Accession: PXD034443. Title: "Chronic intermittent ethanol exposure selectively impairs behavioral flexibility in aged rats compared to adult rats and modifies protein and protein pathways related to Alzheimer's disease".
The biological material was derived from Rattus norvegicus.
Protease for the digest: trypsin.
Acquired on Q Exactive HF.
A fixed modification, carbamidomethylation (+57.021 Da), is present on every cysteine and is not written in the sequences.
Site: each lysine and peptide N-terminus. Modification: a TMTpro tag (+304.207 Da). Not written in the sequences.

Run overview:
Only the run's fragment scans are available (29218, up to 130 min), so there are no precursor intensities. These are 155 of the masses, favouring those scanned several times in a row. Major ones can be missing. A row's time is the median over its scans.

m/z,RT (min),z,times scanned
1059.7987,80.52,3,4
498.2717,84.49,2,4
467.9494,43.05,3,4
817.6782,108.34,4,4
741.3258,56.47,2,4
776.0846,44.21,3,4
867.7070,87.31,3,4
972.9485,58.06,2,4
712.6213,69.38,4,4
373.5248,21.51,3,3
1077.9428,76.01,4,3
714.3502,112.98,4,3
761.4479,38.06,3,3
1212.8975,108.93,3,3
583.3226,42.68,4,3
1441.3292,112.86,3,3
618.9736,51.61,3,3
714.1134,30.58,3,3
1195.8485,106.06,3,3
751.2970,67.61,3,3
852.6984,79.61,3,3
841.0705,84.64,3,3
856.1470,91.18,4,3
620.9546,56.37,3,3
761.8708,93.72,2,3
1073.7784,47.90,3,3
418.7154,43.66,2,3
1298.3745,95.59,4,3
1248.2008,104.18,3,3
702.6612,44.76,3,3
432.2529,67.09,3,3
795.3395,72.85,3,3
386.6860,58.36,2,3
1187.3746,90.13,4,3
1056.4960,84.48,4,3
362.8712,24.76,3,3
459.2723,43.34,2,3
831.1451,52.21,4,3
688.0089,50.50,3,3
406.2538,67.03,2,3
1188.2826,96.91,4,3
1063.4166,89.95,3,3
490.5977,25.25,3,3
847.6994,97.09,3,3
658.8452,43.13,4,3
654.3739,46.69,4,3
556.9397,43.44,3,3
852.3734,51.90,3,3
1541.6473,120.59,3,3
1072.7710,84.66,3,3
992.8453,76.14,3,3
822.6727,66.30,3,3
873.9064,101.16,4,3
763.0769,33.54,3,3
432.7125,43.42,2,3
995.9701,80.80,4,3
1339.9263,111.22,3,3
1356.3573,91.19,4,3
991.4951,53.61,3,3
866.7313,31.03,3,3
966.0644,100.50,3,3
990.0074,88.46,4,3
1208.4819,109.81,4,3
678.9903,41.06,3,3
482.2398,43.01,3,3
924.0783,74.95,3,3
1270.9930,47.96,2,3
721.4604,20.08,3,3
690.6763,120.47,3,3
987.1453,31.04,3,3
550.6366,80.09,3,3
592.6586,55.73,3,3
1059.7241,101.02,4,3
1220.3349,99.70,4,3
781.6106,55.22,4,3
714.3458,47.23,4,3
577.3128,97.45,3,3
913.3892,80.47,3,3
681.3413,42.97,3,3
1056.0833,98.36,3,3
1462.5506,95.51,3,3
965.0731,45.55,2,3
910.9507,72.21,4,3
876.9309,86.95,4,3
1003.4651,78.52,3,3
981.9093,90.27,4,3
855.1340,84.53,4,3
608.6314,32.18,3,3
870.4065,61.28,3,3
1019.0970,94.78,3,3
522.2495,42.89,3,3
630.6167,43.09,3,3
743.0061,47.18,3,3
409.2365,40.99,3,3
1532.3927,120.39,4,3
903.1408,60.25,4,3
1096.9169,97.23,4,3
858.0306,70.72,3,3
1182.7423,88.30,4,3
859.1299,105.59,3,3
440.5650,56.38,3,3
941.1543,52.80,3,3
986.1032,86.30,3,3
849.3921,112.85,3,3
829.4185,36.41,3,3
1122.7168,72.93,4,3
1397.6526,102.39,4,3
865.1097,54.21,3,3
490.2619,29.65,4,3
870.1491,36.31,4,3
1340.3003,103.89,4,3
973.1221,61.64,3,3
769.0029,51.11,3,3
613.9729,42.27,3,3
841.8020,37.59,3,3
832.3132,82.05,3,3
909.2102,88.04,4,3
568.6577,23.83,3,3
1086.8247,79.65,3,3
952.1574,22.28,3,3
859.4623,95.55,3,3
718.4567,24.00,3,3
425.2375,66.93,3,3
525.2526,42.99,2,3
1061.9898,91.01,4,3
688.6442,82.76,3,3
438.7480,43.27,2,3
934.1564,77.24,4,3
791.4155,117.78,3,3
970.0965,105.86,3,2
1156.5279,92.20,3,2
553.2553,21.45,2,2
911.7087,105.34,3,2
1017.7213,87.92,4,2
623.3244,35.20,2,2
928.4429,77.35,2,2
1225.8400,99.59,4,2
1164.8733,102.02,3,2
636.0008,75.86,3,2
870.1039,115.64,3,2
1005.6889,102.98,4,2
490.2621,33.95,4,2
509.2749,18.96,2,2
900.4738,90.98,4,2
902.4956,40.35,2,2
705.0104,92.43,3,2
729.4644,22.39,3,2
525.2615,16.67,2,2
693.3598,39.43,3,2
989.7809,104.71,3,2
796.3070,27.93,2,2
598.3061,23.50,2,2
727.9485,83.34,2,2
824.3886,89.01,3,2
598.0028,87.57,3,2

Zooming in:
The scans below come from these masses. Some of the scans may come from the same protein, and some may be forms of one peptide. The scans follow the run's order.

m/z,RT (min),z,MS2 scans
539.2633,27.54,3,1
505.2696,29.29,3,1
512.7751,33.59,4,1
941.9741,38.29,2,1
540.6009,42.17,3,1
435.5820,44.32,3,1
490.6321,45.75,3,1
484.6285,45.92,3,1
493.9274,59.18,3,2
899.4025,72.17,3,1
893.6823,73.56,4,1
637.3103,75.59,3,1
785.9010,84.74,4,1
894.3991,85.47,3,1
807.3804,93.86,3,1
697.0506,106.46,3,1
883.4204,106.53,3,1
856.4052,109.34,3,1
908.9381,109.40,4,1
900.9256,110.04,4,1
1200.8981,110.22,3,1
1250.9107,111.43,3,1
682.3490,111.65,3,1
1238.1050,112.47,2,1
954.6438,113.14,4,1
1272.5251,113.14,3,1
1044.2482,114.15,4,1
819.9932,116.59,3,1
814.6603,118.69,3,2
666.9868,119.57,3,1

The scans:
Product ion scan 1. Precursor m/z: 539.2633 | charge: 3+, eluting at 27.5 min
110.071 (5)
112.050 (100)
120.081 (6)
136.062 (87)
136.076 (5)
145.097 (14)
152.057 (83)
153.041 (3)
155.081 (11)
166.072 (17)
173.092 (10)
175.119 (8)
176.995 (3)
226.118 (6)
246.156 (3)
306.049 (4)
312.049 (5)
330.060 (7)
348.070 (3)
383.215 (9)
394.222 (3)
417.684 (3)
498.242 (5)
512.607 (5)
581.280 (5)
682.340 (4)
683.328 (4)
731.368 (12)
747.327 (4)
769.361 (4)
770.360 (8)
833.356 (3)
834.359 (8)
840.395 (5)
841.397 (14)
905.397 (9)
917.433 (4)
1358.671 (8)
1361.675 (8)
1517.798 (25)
Candidate: RAS(ph)GEPSVESGR (probable)
Source protein: Dihydropyrimidinase-related protein 2 (Dpysl2, A0A8I6ANE0)
Peak identities:
y1 175.119
y7 731.368
y9 917.433
b5-H3PO4^2 394.222

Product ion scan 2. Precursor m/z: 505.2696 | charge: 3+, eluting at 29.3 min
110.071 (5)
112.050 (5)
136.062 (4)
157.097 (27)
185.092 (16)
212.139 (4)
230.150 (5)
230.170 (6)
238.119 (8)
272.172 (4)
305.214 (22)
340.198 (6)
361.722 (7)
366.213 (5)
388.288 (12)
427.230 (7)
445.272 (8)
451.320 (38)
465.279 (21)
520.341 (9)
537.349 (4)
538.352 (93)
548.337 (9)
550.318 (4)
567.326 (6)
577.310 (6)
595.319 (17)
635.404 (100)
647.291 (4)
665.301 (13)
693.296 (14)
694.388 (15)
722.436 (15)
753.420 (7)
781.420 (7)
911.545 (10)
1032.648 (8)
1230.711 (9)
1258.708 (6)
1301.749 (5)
Candidate: YFPS(ph)PSK (probable); or Y(ph)FPSPSK (unlikely)
Localization is not certain.
Source protein: Copper-transporting ATPase 2 (Atp7b, Q64535)
Peak identities (best match):
y1 451.320
y2 538.352
y3 635.404
y2-H2O 520.341
b3-H2O 694.388
b4-H3PO4 781.420
internal PS-CO 157.097
internal PS 185.092
whole tag 305.214

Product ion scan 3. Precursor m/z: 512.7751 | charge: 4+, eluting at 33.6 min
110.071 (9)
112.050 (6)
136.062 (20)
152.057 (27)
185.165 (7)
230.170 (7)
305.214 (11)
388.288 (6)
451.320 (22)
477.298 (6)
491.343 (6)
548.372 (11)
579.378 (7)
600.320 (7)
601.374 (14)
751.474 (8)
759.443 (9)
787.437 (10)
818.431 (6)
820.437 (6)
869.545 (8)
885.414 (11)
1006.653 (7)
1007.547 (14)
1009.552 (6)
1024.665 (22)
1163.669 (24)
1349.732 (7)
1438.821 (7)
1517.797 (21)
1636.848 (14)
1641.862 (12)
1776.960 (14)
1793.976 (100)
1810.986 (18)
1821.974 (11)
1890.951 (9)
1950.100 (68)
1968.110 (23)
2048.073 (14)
Candidate: RAS(ph)GEPSVESGRK (probable)
Source protein: Dihydropyrimidinase-related protein 2 (Dpysl2, A0A8I6ANE0)
Peak identities:
y1 451.320
y4 751.474
y8 1163.669
y10 1349.732
b5 885.414
b3-H3PO4 601.374
b5-H3PO4 787.437
b9-H3PO4^2 600.320
p 2048.073
whole tag 305.214

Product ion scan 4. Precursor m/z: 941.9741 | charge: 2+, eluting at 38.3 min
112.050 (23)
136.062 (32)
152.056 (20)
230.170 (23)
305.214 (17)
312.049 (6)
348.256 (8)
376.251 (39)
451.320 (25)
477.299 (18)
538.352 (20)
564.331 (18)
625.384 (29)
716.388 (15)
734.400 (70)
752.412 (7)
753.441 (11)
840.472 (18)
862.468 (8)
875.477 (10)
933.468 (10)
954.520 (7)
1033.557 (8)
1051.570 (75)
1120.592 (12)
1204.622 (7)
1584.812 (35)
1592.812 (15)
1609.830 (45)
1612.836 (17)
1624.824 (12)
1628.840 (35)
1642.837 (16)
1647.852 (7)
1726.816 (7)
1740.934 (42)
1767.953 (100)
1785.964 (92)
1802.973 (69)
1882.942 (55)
Candidate: ATSTS(ph)PNSQSSK (probable); or ATST(ph)SPNSQSSK (unlikely)
Localization is not certain.
Source protein: Proline-rich coiled-coil 2C (Prrc2c, A0ABK0LXS5)
Peak identities (best match):
y1 451.320
y2 538.352
y3 625.384
y4 753.441
y5 840.472
y6 954.520
y7 1051.570
b1 376.251
b2 477.299
b3 564.331
y7-H2O 1033.557
y8-H3PO4 1120.592
b5-H3PO4 734.400
a1 348.256
p-NH3^2 933.468
p 1882.942
whole tag 305.214

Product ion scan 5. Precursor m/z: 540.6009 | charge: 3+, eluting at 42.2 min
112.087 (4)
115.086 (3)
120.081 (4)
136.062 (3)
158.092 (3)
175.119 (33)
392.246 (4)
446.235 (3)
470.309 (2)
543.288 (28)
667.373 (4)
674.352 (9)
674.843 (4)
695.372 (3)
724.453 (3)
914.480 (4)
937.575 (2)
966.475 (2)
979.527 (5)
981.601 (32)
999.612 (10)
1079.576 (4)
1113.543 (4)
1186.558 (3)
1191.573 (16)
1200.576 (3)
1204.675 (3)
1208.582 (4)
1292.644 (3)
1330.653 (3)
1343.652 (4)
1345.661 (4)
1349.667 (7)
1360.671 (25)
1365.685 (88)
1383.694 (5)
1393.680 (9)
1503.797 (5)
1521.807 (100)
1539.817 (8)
Candidate: SFS(ph)SQRPGVDR (probable); or SFSS(ph)QRPGVDR (unlikely)
Localization is not certain.
Source protein: Proline-rich coiled-coil 2C (Prrc2c, A0ABK0LXS5)
Peak identities (best match):
y1 175.119
y4 446.235
y5 543.288
y8 914.480
b1 392.246
b9 1330.653
y1-NH3 158.092
b4-H3PO4 695.372
b6-H3PO4 979.527
b10-H3PO4^2 674.352
imm. R-NH3 112.087
imm. F 120.081

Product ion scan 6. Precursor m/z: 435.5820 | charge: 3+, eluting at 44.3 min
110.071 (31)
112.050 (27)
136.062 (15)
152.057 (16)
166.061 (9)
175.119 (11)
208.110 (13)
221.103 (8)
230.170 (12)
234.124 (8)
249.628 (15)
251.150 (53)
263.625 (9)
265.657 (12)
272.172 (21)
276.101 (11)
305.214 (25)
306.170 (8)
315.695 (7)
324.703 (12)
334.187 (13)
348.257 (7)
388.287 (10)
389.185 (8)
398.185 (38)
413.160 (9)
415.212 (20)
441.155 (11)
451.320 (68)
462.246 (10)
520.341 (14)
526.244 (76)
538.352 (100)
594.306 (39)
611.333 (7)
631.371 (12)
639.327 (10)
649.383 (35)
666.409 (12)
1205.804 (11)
Candidate: not identified

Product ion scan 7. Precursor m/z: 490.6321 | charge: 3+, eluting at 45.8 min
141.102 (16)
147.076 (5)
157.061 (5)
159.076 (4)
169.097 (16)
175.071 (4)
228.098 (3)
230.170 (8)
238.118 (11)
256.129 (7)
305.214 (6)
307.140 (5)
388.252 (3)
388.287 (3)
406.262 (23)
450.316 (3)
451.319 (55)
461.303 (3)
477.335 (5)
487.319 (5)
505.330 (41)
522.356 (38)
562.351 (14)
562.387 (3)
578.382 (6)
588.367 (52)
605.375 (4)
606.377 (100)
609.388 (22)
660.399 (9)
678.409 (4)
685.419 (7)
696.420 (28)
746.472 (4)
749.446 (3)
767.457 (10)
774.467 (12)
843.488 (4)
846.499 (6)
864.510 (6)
Candidate: TVTPASSAK (confident)
Source protein: Dihydropyrimidinase-related protein 2 (Dpysl2, A0A8I6ANE0)
Peak identities:
y1 451.319
y2 522.356
y3 609.388
y4 696.420
y5 767.457
y6 864.510
b1 406.262
b2 505.330
b3 606.377
b5 774.467
y4-H2O 678.409
y5-H2O 749.446
y6-H2O 846.499
b2-H2O 487.319
b3-H2O 588.367
b4-H2O 685.419
b6-H2O 843.488
a2 477.335
a3 578.382
a5 746.472
internal PA-CO 141.102
internal SS-CO 147.076
internal SS-H2O 157.061
internal AS 159.076
internal PA 169.097
internal SS 175.071
internal PAS-H2O 238.118
internal PAS 256.129
whole tag 305.214

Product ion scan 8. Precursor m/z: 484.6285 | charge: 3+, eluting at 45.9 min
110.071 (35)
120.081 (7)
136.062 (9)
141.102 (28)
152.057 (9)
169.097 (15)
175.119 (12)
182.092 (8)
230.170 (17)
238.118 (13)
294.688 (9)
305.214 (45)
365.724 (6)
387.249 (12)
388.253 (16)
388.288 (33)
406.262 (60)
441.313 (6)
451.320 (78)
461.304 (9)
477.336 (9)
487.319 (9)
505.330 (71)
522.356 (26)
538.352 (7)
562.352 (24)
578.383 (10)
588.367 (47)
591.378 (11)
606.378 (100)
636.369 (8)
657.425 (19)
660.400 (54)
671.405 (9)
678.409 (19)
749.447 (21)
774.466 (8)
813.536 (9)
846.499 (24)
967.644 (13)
Relative to scan 7, this peptide measures about 18.01 Da lighter. Shared peaks include that scan's b1, b2, b3, b5, y1 and y2. Shifted by that mass: that scan's y3 to 591.378, y4 to 678.409, y5 to 749.447, y6 to 846.499.
Candidate: TVTPASS(-h2o)AK (likely); or TVTPAS(-h2o)SAK (unlikely)
Localization is not certain.
Source protein: Dihydropyrimidinase-related protein 2 (Dpysl2, A0A8I6ANE0)
Peak identities (best match):
y1 451.320
y2 522.356
y3 591.378
y4 678.409
y5 749.447
y6 846.499
b1 406.262
b2 505.330
b3 606.378
b5 774.466
y4-H2O 660.400
b2-H2O 487.319
b3-H2O 588.367
a2 477.336
a3 578.383
internal PA-CO 141.102
internal PA 169.097
whole tag 305.214

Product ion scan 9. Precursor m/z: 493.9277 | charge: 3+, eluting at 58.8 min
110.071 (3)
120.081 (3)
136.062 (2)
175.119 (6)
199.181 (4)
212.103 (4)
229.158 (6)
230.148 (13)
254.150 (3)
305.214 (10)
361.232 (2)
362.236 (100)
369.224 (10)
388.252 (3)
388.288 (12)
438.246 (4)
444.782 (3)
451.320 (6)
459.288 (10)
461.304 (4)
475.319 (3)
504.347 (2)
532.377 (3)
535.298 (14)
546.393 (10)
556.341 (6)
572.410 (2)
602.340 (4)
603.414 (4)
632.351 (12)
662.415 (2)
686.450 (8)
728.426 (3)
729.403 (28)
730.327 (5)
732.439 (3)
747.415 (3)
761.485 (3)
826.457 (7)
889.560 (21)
Candidate: GPPPPPPS(ph)PPR (confident)
Source protein: Zinc finger CCHC domain-containing protein 2 (Zcchc2, Q498S6)
Peak identities:
y1 175.119
y3 369.224
y6 730.327
b1 362.236
b2 459.288
b3 556.341
y4-H3PO4 438.246
y5-H3PO4 535.298
y6-H3PO4 632.351
y7-H3PO4 729.403
y8-H3PO4 826.457
b5-H2O 732.439
whole tag 305.214

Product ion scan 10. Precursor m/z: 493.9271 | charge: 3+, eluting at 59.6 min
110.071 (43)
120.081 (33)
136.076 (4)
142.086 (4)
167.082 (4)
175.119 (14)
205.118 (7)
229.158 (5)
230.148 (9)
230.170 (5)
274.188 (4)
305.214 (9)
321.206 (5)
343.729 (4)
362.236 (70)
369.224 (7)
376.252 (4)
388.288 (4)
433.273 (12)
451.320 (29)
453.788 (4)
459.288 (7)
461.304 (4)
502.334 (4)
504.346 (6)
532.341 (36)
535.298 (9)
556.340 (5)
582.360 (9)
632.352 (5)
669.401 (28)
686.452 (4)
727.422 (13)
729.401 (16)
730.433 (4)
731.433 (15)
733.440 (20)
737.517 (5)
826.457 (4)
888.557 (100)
The same precursor as scan 9. Shared peaks include scan 9's b1, b2, b3, y1 and y3.
Candidate: GPPPPPPS(ph)PPR (confident)
Source protein: Zinc finger CCHC domain-containing protein 2 (Zcchc2, Q498S6)
Peak identities:
y1 175.119
y3 369.224
b1 362.236
b2 459.288
b3 556.340
y5-H3PO4 535.298
y6-H3PO4 632.352
y7-H3PO4 729.401
y8-H3PO4 826.457
whole tag 305.214

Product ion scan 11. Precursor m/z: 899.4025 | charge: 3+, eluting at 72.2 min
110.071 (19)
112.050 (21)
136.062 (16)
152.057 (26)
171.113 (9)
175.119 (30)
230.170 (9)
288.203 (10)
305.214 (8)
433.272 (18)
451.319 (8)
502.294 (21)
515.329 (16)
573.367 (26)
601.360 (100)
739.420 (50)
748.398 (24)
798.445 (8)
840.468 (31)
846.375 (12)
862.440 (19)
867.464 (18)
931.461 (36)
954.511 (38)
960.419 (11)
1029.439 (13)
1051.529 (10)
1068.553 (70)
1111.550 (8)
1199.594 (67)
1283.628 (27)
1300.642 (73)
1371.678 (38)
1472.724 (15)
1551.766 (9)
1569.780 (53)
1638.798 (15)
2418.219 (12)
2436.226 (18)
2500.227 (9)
Candidate: QS(ph)VM(ox)NS(ph)PTATMNNTHSNILR (confident)
Source protein: Glutamate receptor ionotropic, NMDA 2B (Grin2b, Q00960)
Peak identities:
y1 175.119
y2 288.203
y4 515.329
y6 739.420
y7 840.468
y8 954.511
y9 1068.553
y10 1199.594
y11 1300.642
y12 1371.678
y13 1472.724
y14 1569.780
b1 433.272
b4 846.375
b5 960.419
y9-NH3 1051.529
y14-H2O 1551.766
y15-H3PO4 1638.798
b2-H3PO4 502.294
b3-H3PO4 601.360
b4-H3PO4 748.398
b5-H3PO4 862.440
b6-H3PO4 1029.439
imm. H 110.071
whole tag 305.214

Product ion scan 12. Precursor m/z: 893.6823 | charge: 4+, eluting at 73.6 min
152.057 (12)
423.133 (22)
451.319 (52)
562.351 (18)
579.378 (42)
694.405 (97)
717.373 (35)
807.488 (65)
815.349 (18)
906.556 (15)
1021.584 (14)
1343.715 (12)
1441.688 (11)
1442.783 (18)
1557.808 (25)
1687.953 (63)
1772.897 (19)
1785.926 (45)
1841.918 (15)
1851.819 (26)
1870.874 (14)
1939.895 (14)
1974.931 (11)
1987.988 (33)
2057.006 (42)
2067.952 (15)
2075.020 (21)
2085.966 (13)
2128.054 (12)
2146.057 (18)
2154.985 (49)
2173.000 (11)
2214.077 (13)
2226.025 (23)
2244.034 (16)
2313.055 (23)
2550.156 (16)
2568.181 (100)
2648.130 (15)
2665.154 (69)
Candidate: S(ph)VEDVRPHHVDTNSQSACFDVIDQK (confident)
Source protein: Proline-rich coiled-coil 2C (Prrc2c, A0ABK0LXS5)
Peak identities:
y1 451.319
y2 579.378
y3 694.405
y4 807.488
y5 906.556
y6 1021.584
b4 815.349
b9 1441.688
b13 1870.874
b15 2085.966
b16 2173.000
b17 2244.034
y2-NH3 562.351
b4-H3PO4 717.373
b9-H3PO4 1343.715
b10-H3PO4 1442.783
b11-H3PO4 1557.808
b13-H3PO4 1772.897
b14-H2O 1939.895
b15-H3PO4 1987.988
b15-H2O 2067.952
b16-H3PO4 2075.020
b16-H2O 2154.985
b17-H3PO4 2146.057
b17-H2O 2226.025
b20-H3PO4 2568.181
b20-H2O 2648.130
internal CFD 423.133

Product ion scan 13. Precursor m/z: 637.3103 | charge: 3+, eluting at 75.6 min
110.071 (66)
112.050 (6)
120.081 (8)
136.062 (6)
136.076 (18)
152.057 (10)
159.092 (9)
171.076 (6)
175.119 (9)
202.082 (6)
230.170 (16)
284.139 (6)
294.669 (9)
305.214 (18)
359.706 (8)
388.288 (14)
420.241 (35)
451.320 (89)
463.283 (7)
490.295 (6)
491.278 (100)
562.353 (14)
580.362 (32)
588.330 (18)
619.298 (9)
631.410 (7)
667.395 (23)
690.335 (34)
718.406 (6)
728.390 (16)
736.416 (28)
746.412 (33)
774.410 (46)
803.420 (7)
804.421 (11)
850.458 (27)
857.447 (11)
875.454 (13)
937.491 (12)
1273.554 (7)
Candidate: DAPWTSNS(ph)SEK (probable)
Source protein: Vigilin (Hdlbp, A6JR04)
Peak identities:
y1 451.320
y2 580.362
y3 667.395
b1 420.241
b2 491.278
b3 588.330
b4 774.410
b5 875.454
y2-H2O 562.353
y4-H3PO4 736.416
y5-H3PO4 850.458
y6-H3PO4 937.491
b5-H2O 857.447
a2 463.283
a4 746.412
internal SN 202.082
internal PW 284.139
imm. W 159.092
whole tag 305.214

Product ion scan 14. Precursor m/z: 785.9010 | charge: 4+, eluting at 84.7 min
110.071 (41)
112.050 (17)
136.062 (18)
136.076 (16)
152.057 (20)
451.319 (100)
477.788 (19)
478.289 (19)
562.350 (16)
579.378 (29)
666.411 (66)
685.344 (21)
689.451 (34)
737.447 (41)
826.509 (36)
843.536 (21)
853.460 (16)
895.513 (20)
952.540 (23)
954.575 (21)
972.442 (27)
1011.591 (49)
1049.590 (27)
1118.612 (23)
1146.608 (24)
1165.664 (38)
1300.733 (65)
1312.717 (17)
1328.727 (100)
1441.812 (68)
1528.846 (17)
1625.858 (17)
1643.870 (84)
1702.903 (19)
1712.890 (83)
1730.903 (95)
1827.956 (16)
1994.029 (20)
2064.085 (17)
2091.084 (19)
Candidate: GLLTHQGPGYLSDSPPS(ph)PGGTASQK (confident)
Source protein: Copper-transporting ATPase 2 (Atp7b, Q64535)
Peak identities:
y1 451.319
y2 579.378
y3 666.411
y4 737.447
y6 895.513
y7 952.540
y8 1049.590
b4 689.451
b5 826.509
b6 954.575
b6^2 477.788
b7 1011.591
b9 1165.664
b10 1328.727
b11 1441.812
b12 1528.846
b13 1643.870
b14 1730.903
b15 1827.956
y2-NH3 562.350
y9-H3PO4 1118.612
y11-H3PO4 1312.717
b13-H2O 1625.858
b14-H2O 1712.890
b17-H3PO4 1994.029
b18-H3PO4 2091.084
a10 1300.733
a14 1702.903
imm. H 110.071
imm. Y 136.076
b6^2 13C 478.289

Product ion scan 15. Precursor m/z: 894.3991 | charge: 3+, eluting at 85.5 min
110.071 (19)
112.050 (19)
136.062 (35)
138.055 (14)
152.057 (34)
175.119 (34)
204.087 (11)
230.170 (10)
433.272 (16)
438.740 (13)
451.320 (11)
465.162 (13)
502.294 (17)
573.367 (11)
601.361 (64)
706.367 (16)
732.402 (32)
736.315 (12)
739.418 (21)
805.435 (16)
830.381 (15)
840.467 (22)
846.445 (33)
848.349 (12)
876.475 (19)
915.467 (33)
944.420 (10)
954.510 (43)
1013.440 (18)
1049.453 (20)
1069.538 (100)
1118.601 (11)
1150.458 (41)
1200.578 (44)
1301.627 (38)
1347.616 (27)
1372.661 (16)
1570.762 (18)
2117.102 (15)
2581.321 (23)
Compared with scan 11, this peptide measures about 15.01 Da lighter. The peaks in common include that scan's b1, y1, y6, y7 and y8.
Candidate: QS(ph)VMNS(ph)PTATMN(deam)NTHSNILR (probable)
Source protein: Glutamate receptor ionotropic, NMDA 2B (Grin2b, Q00960)
Peak identities:
y1 175.119
y6 739.418
y7 840.467
y8 954.510
y9 1069.538
y10 1200.578
y11 1301.627
y12 1372.661
y14 1570.762
b1 433.272
b4 830.381
b5 944.420
b2-H3PO4 502.294
b3-H3PO4 601.361
b4-H3PO4 732.402
b5-H3PO4 846.445
b6-H3PO4 1013.440
imm. H 110.071

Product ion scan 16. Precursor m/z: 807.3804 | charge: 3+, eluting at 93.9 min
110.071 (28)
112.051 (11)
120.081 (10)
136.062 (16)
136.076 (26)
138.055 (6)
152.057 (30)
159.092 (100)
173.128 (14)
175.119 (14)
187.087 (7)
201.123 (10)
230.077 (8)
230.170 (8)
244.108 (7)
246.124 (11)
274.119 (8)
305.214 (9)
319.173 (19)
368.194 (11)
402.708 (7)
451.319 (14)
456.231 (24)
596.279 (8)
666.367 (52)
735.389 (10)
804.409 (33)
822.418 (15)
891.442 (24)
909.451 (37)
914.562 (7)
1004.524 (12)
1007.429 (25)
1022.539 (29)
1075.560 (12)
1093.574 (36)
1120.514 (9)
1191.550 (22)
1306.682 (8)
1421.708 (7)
Candidate: DDISTMFDALADQLDAM(ox)LD (unlikely); or DDISTM(ox)FDALADQLDAMLD (unlikely); or ECGEGFQYHYQFLGHSR with an M+1 precursor (unlikely)
Source protein: Caskin-2 (Caskin2, A6HKQ8), if the peptide is right
Peak identities (best match):
y9 1007.429
y10 1120.514
y11 1191.550
b4 735.389
imm. F 120.081
whole tag 305.214

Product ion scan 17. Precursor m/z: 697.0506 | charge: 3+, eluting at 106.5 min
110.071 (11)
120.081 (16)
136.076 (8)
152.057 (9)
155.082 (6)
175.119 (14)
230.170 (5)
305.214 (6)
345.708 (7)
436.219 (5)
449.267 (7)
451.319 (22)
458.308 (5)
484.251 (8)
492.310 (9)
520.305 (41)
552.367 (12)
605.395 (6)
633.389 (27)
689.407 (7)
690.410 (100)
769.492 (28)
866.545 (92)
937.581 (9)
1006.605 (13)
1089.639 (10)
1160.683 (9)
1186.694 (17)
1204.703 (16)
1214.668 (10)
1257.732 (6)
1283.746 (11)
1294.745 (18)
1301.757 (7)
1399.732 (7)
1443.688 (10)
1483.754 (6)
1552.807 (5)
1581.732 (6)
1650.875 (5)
Candidate: SGALGPPTS(ph)APPTLALVR (probable); or SGALGPPT(ph)SAPPTLALVR (unlikely)
Localization is not certain.
Source protein: Leucine-rich repeat and fibronectin type III domain-containing protein 1 (Lrfn1, P0C7J6)
Peak identities (best match):
y1 175.119
y4 458.308
y7 769.492
y8 866.545
y9 937.581
y13 1399.732
b2 449.267
b3 520.305
b4 633.389
b5 690.410
y10-H3PO4 1006.605
y12-H3PO4 1204.703
y13-H3PO4 1301.757
y15-NH3 1552.807
a3 492.310
a4 605.395
internal GP 155.082
whole tag 305.214

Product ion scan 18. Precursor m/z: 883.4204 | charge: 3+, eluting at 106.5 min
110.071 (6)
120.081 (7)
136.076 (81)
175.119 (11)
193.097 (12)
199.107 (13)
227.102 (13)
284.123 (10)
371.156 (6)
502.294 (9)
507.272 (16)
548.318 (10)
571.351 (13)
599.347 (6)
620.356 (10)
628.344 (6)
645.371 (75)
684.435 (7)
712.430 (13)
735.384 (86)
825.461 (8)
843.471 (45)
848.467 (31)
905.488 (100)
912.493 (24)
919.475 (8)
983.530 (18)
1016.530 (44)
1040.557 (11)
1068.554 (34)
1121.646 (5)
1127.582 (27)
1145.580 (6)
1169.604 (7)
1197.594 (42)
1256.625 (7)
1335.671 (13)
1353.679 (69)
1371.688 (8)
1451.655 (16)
Candidate: SDLDLGYEPEGSAS(ph)PTPPYLR (confident)
Source protein: Axin-1 (Axin1, O70239)
Peak identities:
y1 175.119
y4 548.318
y5 645.371
y7 843.471
y13 1451.655
b2 507.272
b3 620.356
b4 735.384
b5 848.467
b6 905.488
b7 1068.554
b8 1197.594
y5-NH3 628.344
y7-H2O 825.461
y8-H3PO4 912.493
y9-H3PO4 983.530
y11-H3PO4 1127.582
y12-H3PO4 1256.625
y13-H3PO4 1353.679
a7 1040.557
a8 1169.604
internal PT 199.107
internal EP 227.102
internal PEG 284.123
internal PEGS 371.156
imm. Y 136.076

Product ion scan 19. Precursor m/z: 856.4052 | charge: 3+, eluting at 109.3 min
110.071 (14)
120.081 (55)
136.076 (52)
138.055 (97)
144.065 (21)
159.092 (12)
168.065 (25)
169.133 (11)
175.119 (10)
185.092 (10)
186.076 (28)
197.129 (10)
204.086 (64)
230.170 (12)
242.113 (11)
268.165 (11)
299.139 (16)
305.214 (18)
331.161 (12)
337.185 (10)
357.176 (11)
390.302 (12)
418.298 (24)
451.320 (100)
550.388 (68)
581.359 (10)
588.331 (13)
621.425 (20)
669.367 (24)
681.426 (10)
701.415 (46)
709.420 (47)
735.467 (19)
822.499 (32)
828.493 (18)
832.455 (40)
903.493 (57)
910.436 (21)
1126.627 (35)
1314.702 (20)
Candidate: GPELMAIEGLEN(deam)GDS(ph)PATAGPR (likely)
Source protein: Caskin-2 (Caskin2, A6HKQ8), if the peptide is right
Peak identities:
y1 175.119
y7 669.367
b3 588.331
b4 701.415
b5 832.455
b6 903.493
y10-H3PO4 910.436
whole tag 305.214

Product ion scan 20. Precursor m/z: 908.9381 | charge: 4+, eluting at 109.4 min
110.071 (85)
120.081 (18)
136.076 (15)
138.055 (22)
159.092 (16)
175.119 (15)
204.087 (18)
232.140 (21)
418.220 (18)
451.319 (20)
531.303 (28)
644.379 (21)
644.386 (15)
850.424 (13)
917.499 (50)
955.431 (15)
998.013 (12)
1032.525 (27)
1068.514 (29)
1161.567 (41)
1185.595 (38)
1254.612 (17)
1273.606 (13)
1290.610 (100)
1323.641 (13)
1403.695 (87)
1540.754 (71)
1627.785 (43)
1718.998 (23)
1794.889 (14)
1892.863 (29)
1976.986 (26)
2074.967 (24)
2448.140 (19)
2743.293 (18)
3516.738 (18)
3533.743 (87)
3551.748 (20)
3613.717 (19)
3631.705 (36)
Candidate: RNS(ph)GSSLVSSSSASSNLSHLEEDSWILWGR (possible); or RNSGS(ph)SLVSSSSASSNLSHLEEDSWILWGR (unlikely); or RNSGSS(ph)LVSSSSASSNLSHLEEDSWILWGR (unlikely)
Localization is not certain.
Source protein: Ecotropic viral integration site 5 (Evi5, A0A8I5ZM01)
Peak identities (best match):
y1 175.119
y2 232.140
y3 418.220
y4 531.303
y5 644.386
y7 917.499
y8 1032.525
y9 1161.567
y10 1290.610
y11 1403.695
y12 1540.754
y13 1627.785
y22 2448.140
b8 1185.595
b16 1892.863
b3-H3PO4 644.379
b6-H2O 955.431
b7-H2O 1068.514
b9-H2O 1254.612
b16-H3PO4 1794.889
b18-H2O 2074.967
b18-H3PO4^2 998.013
imm. H 110.071
imm. W 159.092

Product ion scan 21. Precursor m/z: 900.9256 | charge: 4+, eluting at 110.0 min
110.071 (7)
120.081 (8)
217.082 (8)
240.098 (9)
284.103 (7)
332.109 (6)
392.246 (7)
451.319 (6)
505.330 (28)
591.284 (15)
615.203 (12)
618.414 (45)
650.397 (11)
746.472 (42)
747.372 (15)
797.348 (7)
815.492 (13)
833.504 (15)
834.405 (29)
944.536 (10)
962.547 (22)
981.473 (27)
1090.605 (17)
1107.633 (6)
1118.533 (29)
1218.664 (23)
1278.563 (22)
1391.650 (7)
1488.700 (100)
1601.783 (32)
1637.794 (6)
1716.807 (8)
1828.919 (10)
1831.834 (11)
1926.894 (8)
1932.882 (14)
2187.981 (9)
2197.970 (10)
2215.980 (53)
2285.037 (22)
Candidate: SLLQSEQQPS(ph)WTDDLPLCHFSGVGSASNR (probable); or SLLQSEQQPSWT(ph)DDLPLCHFSGVGSASNR (unlikely)
Localization is not certain.
Source protein: TGF-beta activated kinase 1/MAP3K7 binding protein 1 (Tab1, A0A0U1RRU5)
Peak identities (best match):
y6 591.284
y8 747.372
y9 834.405
y10 981.473
y11 1118.533
y12 1278.563
y13 1391.650
y14 1488.700
y15 1601.783
y16 1716.807
y17 1831.834
y18 1932.882
b1 392.246
b2 505.330
b3 618.414
b4 746.472
b5 833.504
b6 962.547
b7 1090.605
b8 1218.664
y20-H3PO4 2187.981
y21-H3PO4 2285.037
b5-H2O 815.492
b6-H2O 944.536
internal SE 217.082
internal TDD 332.109
imm. H 110.071
imm. F 120.081

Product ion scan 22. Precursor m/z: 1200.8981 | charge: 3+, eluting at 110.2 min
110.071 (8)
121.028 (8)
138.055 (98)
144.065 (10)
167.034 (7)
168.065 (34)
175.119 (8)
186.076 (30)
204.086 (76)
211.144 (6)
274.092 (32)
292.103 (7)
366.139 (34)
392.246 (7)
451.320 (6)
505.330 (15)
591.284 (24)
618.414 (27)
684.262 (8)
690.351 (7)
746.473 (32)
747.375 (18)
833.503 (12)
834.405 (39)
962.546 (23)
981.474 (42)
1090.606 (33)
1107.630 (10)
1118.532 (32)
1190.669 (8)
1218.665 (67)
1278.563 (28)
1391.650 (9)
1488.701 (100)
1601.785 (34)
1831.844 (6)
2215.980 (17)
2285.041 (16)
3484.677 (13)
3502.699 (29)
Same neutral mass as scan 21, at another charge and at about the same time. Shared peaks include that scan's y9, y10, y11, y12, y13, y14, y15 and y17.
Candidate: SLLQSEQQPS(ph)WTDDLPLCHFSGVGSASNR (possible); or SLLQSEQQPSWT(ph)DDLPLCHFSGVGSASNR (possible)
Localization is not certain.
Source protein: TGF-beta activated kinase 1/MAP3K7 binding protein 1 (Tab1, A0A0U1RRU5)
Peak identities (best match):
y1 175.119
y6 591.284
y7 690.351
y8 747.375
y9 834.405
y10 981.474
y11 1118.532
y12 1278.563
y13 1391.650
y14 1488.701
y15 1601.785
y17 1831.844
b1 392.246
b2 505.330
b3 618.414
b4 746.473
b5 833.503
b6 962.546
b7 1090.606
b8 1218.665
y21-H3PO4 2285.041
a8 1190.669
internal LP 211.144
imm. H 110.071

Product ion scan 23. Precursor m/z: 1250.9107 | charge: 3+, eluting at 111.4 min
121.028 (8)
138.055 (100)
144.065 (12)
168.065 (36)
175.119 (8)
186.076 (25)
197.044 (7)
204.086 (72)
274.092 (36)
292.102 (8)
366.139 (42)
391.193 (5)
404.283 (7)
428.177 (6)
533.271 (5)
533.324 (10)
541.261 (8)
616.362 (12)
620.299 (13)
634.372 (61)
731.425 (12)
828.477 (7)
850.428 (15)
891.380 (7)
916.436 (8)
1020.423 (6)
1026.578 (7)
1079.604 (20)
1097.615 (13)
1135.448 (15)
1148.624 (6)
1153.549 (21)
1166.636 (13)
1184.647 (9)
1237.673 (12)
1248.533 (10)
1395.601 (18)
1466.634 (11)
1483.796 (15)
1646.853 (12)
Candidate: VETPPPTASALDYPSENLAFIDES(ph)SDTQSER (possible); or VETPPPTASALDYPSENLAFIDESS(ph)DTQSER (possible)
Localization is not certain.
Source protein: Potassium channel subfamily K member 4 (Kcnk4, G3V8V5)
Peak identities (best match):
y1 175.119
y3 391.193
y5 620.299
y21^2 1248.533
b1 404.283
b2 533.324
b3 634.372
b4 731.425
b5 828.477
b7 1026.578
b8 1097.615
b9 1184.647
b12 1483.796
b13 1646.853
y8-H3PO4 891.380
y9-H3PO4 1020.423
y10-H3PO4 1135.448
y12-H3PO4 1395.601
y13-H3PO4 1466.634
b3-H2O 616.362
b8-H2O 1079.604
b9-H2O 1166.636
b10-H2O 1237.673
internal PSEN 428.177
internal PSENL 541.261

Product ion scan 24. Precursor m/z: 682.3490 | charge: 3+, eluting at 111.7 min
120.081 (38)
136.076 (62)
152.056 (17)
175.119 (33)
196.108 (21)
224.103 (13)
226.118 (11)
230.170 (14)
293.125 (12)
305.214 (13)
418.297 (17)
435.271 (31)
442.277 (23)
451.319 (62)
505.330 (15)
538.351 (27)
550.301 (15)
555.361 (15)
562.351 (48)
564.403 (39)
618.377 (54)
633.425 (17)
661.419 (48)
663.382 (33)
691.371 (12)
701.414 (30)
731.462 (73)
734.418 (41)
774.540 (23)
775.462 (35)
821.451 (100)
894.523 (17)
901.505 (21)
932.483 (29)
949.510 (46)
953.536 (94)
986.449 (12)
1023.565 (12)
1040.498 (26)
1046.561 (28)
Candidate: LSGVNGS(ph)PQSALDFIR (confident)
Source protein: Glutamate receptor ionotropic, NMDA 2B (Grin2b, Q00960)
Peak identities:
y1 175.119
y3 435.271
y4 550.301
y5 663.382
y6 734.418
y7 821.451
y8 949.510
y9 1046.561
b1 418.297
b2 505.330
b3 562.351
b4 661.419
b5 775.462
y8-NH3 932.483
b7-H3PO4 901.505
a4 633.425
internal PQ 226.118
imm. F 120.081
whole tag 305.214

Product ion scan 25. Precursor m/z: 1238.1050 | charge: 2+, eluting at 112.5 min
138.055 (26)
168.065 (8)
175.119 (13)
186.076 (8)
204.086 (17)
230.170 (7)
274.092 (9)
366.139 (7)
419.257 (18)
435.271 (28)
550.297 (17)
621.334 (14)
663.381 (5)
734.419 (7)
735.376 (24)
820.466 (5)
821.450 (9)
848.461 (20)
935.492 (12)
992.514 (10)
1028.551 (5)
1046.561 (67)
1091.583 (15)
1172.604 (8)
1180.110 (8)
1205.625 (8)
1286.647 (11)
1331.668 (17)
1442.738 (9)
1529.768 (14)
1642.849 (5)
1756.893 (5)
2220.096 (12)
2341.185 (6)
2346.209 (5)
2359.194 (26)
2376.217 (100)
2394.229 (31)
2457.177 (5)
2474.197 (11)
Compared with scan 24, this peptide measures about 430.17 Da heavier. Recurring here: that scan's y1, y3, y5, y6, y7 and y9. Shifted by that mass: that scan's b1 to 848.461 (b5 here), b2 to 935.492 (b6 here), b3 to 992.514 (b7 here), b4 to 1091.583 (b8 here), b5 to 1205.625 (b9 here).
Candidate: NMANLSGVNGS(ph)PQSALDFIR (confident)
Source protein: Glutamate receptor ionotropic, NMDA 2B (Grin2b, Q00960)
Peak identities:
y1 175.119
y3 435.271
y5 663.381
y6 734.419
y7 821.450
y9 1046.561
b1 419.257
b2 550.297
b3 621.334
b4 735.376
b5 848.461
b6 935.492
b7 992.514
b8 1091.583
b9 1205.625
y9-H2O 1028.551
y11-H3PO4 1172.604
y12-H3PO4 1286.647
y14-H3PO4 1442.738
y15-H3PO4 1529.768
y16-H3PO4 1642.849
y17-H3PO4 1756.893
b11-H3PO4 1331.668
a5 820.466

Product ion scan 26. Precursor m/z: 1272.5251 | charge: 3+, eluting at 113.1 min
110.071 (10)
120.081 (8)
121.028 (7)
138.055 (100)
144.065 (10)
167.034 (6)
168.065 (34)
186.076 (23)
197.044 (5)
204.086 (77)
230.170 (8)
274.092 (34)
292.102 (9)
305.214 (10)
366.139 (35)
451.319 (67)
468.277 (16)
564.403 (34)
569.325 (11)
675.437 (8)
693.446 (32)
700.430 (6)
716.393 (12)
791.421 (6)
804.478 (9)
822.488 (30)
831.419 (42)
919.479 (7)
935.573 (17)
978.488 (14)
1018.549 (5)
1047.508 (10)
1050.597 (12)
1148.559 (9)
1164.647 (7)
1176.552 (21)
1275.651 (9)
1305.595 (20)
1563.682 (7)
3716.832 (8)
Candidate: YTFDFS(ph)EEEEDDADDDDDNNDLEELK (confident)
Source protein: DNA topoisomerase 2 (Top2b, A0A8I5Y7L4)
Peak identities:
y1 451.319
y2 564.403
y3 693.446
y4 822.488
y5 935.573
y6 1050.597
y7 1164.647
b1 468.277
b2 569.325
b3 716.393
b4 831.419
b5 978.488
y3-H2O 675.437
y4-H2O 804.478
b6-H3PO4 1047.508
b7-H3PO4 1176.552
b8-H3PO4 1305.595
b10-H3PO4 1563.682
imm. F 120.081
whole tag 305.214

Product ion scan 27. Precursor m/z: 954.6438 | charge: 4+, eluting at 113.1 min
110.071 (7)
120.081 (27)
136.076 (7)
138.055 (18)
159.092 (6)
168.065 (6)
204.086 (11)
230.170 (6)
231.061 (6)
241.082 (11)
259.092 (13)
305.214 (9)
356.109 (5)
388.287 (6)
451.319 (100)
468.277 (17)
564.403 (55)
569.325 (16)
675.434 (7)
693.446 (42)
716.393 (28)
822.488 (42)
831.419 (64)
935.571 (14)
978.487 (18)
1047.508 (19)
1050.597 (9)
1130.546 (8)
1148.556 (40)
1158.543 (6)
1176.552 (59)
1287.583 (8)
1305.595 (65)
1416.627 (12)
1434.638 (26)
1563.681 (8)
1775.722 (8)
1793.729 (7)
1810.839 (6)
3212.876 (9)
The same neutral mass as scan 26, in a different charge state and at about the same time. Shared peaks include scan 26's b4, b5, y1, y2, y3, y4, y5 and y6.
Candidate: YTFDFS(ph)EEEEDDADDDDDNNDLEELK (confident)
Source protein: DNA topoisomerase 2 (Top2b, A0A8I5Y7L4)
Peak identities:
y1 451.319
y2 564.403
y3 693.446
y4 822.488
y5 935.571
y6 1050.597
b1 468.277
b2 569.325
b3 716.393
b4 831.419
b5 978.487
y3-H2O 675.434
b6-H3PO4 1047.508
b7-H3PO4 1176.552
b8-H3PO4 1305.595
b9-H3PO4 1434.638
b10-H3PO4 1563.681
b12-H3PO4 1793.729
internal DD 231.061
internal EE-H2O 241.082
internal EE 259.092
imm. F 120.081
imm. Y 136.076
whole tag 305.214

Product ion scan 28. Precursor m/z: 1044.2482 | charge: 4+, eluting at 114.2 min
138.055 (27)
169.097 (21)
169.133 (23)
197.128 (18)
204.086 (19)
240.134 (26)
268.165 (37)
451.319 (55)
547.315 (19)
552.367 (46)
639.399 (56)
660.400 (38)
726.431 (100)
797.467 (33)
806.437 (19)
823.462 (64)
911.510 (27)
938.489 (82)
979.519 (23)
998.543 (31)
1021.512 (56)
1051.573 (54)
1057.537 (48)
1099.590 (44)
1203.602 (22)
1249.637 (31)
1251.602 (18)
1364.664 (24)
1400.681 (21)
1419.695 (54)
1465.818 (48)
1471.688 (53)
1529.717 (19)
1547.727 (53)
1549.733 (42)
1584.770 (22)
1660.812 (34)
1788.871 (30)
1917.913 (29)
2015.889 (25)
Candidate: AGNLYDIS(ph)EDNS(ph)LQELDQPAAPVAVTSNASSTK (confident)
Source protein: Glutamate receptor ionotropic, NMDA 2B (Grin2b, Q00960)
Peak identities:
y1 451.319
y2 552.367
y3 639.399
y4 726.431
y5 797.467
y6 911.510
y7 998.543
y8 1099.590
y12 1465.818
b3 547.315
b4 660.400
b5 823.462
b6 938.489
b7 1051.573
b5-NH3 806.437
b9-H3PO4 1249.637
b10-H3PO4 1364.664
b15-H3PO4 2015.889
internal PA 169.097
internal PV-CO 169.133
internal PV 197.128
internal PAA 240.134
internal APV 268.165

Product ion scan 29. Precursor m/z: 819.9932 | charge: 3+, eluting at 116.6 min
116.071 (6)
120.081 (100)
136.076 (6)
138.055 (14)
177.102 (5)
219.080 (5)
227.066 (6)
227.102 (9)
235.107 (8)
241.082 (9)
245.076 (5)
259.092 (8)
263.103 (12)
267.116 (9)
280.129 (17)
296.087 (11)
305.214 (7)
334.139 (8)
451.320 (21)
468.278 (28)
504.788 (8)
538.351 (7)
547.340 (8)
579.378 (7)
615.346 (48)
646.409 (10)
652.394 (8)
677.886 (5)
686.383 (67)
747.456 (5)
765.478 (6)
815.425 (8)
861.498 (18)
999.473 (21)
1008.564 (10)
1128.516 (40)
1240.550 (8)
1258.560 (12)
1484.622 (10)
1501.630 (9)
Candidate: YFAES(ph)DEEEDVDFAM(ox)FN (confident)
Source protein: DNA topoisomerase 2 (Top2b, A0A8I5Y7L4)
Peak identities:
y2 280.129
b1 468.278
b2 615.346
b3 686.383
b4 815.425
y2-NH3 263.103
b6-H3PO4 999.473
b7-H3PO4 1128.516
b10-H3PO4 1501.630
internal AM(ox) 219.080
internal DE-H2O 227.066
internal EE-H2O 241.082
internal DE 245.076
internal EE 259.092
internal DFA 334.139
imm. F 120.081
imm. Y 136.076
whole tag 305.214

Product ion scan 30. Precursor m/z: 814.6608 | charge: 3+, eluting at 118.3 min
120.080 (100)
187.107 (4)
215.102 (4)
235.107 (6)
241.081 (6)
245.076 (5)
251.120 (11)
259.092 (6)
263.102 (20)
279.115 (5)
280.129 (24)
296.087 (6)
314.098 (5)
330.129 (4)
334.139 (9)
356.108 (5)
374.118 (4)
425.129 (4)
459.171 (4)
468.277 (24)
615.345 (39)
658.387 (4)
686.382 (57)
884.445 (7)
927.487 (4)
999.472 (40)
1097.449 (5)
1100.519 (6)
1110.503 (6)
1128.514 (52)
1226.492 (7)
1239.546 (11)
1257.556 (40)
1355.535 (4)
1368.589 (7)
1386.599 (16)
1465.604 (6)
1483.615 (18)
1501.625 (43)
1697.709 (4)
Relative to scan 29, this peptide measures about 16.00 Da lighter. Recurring here: that scan's b1, b2, b3 and y2.
Candidate: YFAES(ph)DEEEDVDFAMFN (confident)
Source protein: DNA topoisomerase 2 (Top2b, A0A8I5Y7L4)
Peak identities:
y2 280.129
b1 468.277
b2 615.345
b3 686.382
b6 1097.449
b7 1226.492
b8 1355.535
y2-NH3 263.102
b5-H3PO4 884.445
b6-H3PO4 999.472
b7-H3PO4 1128.514
b8-H3PO4 1257.556
b9-H3PO4 1386.599
b10-H3PO4 1501.625
a3 658.387
internal DV-CO 187.107
internal DV 215.102
internal EE-H2O 241.081
internal DE 245.076
internal MF-CO 251.120
internal EE 259.092
internal MF 279.115
internal DVD 330.129
internal DFA 334.139
internal DEE-H2O 356.108
internal DEE 374.118
internal EDVD 459.171
imm. F 120.080

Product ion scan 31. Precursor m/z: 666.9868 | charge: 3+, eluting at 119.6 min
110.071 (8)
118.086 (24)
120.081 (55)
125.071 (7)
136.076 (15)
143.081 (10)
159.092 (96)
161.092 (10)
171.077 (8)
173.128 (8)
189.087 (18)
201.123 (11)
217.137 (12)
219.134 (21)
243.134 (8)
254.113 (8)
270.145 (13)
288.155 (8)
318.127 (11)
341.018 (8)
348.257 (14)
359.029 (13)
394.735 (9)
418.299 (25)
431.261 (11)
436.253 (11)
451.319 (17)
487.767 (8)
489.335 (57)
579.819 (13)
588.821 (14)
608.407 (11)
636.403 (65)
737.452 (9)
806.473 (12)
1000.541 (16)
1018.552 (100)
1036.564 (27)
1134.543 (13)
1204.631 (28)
Candidate: LAFTS(ph)TEWMLESTV (likely); or LAFTST(ph)EWMLESTV (unlikely)
Localization is not certain.
Source protein: Leucine-rich repeat and fibronectin type III domain-containing protein 1 (Lrfn1, P0C7J6)
Peak identities (best match):
y1 118.086
y2 219.134
b1 418.299
b2 489.335
b3 636.403
b4 737.452
b7 1134.543
y2-H2O 201.123
y3-H2O 288.155
b5-H3PO4 806.473
b7-H3PO4 1036.564
a3 608.407
internal ST-CO 161.092
internal ST-H2O 171.077
internal ST 189.087
internal LE 243.134
internal WM 318.127
imm. F 120.081
imm. W 159.092

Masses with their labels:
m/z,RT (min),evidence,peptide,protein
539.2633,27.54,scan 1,RAS(ph)GEPSVESGR,Dpysl2
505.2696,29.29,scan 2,YFPS(ph)PSK (site uncertain),Atp7b
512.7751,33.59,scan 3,RAS(ph)GEPSVESGRK,Dpysl2
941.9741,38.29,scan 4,ATSTS(ph)PNSQSSK (site uncertain),Prrc2c
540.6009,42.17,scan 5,SFS(ph)SQRPGVDR (site uncertain),Prrc2c
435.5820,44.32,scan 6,unknown,-
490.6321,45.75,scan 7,TVTPASSAK,Dpysl2
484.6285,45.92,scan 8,TVTPASS(-h2o)AK (site uncertain),Dpysl2
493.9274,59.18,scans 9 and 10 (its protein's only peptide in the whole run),GPPPPPPS(ph)PPR,Zcchc2 (rests on one peptide)
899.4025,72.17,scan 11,QS(ph)VM(ox)NS(ph)PTATMNNTHSNILR,Grin2b
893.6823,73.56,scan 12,S(ph)VEDVRPHHVDTNSQSACFDVIDQK,Prrc2c
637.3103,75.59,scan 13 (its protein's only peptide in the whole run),DAPWTSNS(ph)SEK,Hdlbp (rests on one peptide)
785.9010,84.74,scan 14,GLLTHQGPGYLSDSPPS(ph)PGGTASQK,Atp7b
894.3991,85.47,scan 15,QS(ph)VMNS(ph)PTATMN(deam)NTHSNILR,Grin2b
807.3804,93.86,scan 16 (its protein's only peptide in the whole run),DDISTMFDALADQLDAM(ox)LD (only a guess),"Caskin2, if the peptide is right (rests on one peptide)"
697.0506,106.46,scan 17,SGALGPPTS(ph)APPTLALVR (site uncertain),Lrfn1
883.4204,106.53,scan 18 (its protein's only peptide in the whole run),SDLDLGYEPEGSAS(ph)PTPPYLR,Axin1 (rests on one peptide)
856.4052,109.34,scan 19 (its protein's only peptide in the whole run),GPELMAIEGLEN(deam)GDS(ph)PATAGPR (uncertain),"Caskin2, if the peptide is right (rests on one peptide)"
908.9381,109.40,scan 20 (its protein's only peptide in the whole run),RNS(ph)GSSLVSSSSASSNLSHLEEDSWILWGR (site uncertain),Evi5 (rests on one peptide)
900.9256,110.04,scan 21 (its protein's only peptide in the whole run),SLLQSEQQPS(ph)WTDDLPLCHFSGVGSASNR (site uncertain),Tab1 (rests on one peptide)
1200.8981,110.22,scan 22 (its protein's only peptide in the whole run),SLLQSEQQPS(ph)WTDDLPLCHFSGVGSASNR (site uncertain),Tab1 (rests on one peptide)
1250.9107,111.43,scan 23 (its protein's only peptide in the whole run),VETPPPTASALDYPSENLAFIDES(ph)SDTQSER (site uncertain),Kcnk4 (rests on one peptide)
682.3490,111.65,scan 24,LSGVNGS(ph)PQSALDFIR,Grin2b
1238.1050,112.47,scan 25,NMANLSGVNGS(ph)PQSALDFIR,Grin2b
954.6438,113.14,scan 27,YTFDFS(ph)EEEEDDADDDDDNNDLEELK,Top2b
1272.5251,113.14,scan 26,YTFDFS(ph)EEEEDDADDDDDNNDLEELK,Top2b
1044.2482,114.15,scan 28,AGNLYDIS(ph)EDNS(ph)LQELDQPAAPVAVTSNASSTK,Grin2b
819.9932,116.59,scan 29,YFAES(ph)DEEEDVDFAM(ox)FN,Top2b
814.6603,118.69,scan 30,YFAES(ph)DEEEDVDFAMFN,Top2b
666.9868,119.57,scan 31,LAFTS(ph)TEWMLESTV (site uncertain),Lrfn1

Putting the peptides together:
- Scans 1, 3, 7 and 8: 3 peptides of Dihydropyrimidinase-related protein 2 (Dpysl2, A0A8I6ANE0). These scans cover residues 84-96 and 613-621 of its 673 residues.
- Scans 2 and 14: 2 peptides of Copper-transporting ATPase 2 (Atp7b, Q64535). These scans cover residues 458-482 and 946-952 of its 1451 residues.
- Scans 4, 5 and 12: 3 peptides of Proline-rich coiled-coil 2C (Prrc2c, A0ABK0LXS5). These scans cover residues 869-893, 1528-1538 and 2659-2670 of its 2864 residues.
- Scans 11, 15, 24, 25 and 28: 4 peptides of Glutamate receptor ionotropic, NMDA 2B (Grin2b, Q00960). These scans cover residues 881-900, 907-926 and 1248-1280 of its 1482 residues.
- Scans 17 and 31: 2 peptides of Leucine-rich repeat and fibronectin type III domain-containing protein 1 (Lrfn1, P0C7J6). These scans cover residues 669-686 and 753-766 of its 766 residues.
- Scans 26, 27, 29 and 30: 2 peptides of DNA topoisomerase 2 (Top2b, A0A8I5Y7L4). These scans cover residues 1358-1383 and 1598-1614 of its 1614 residues.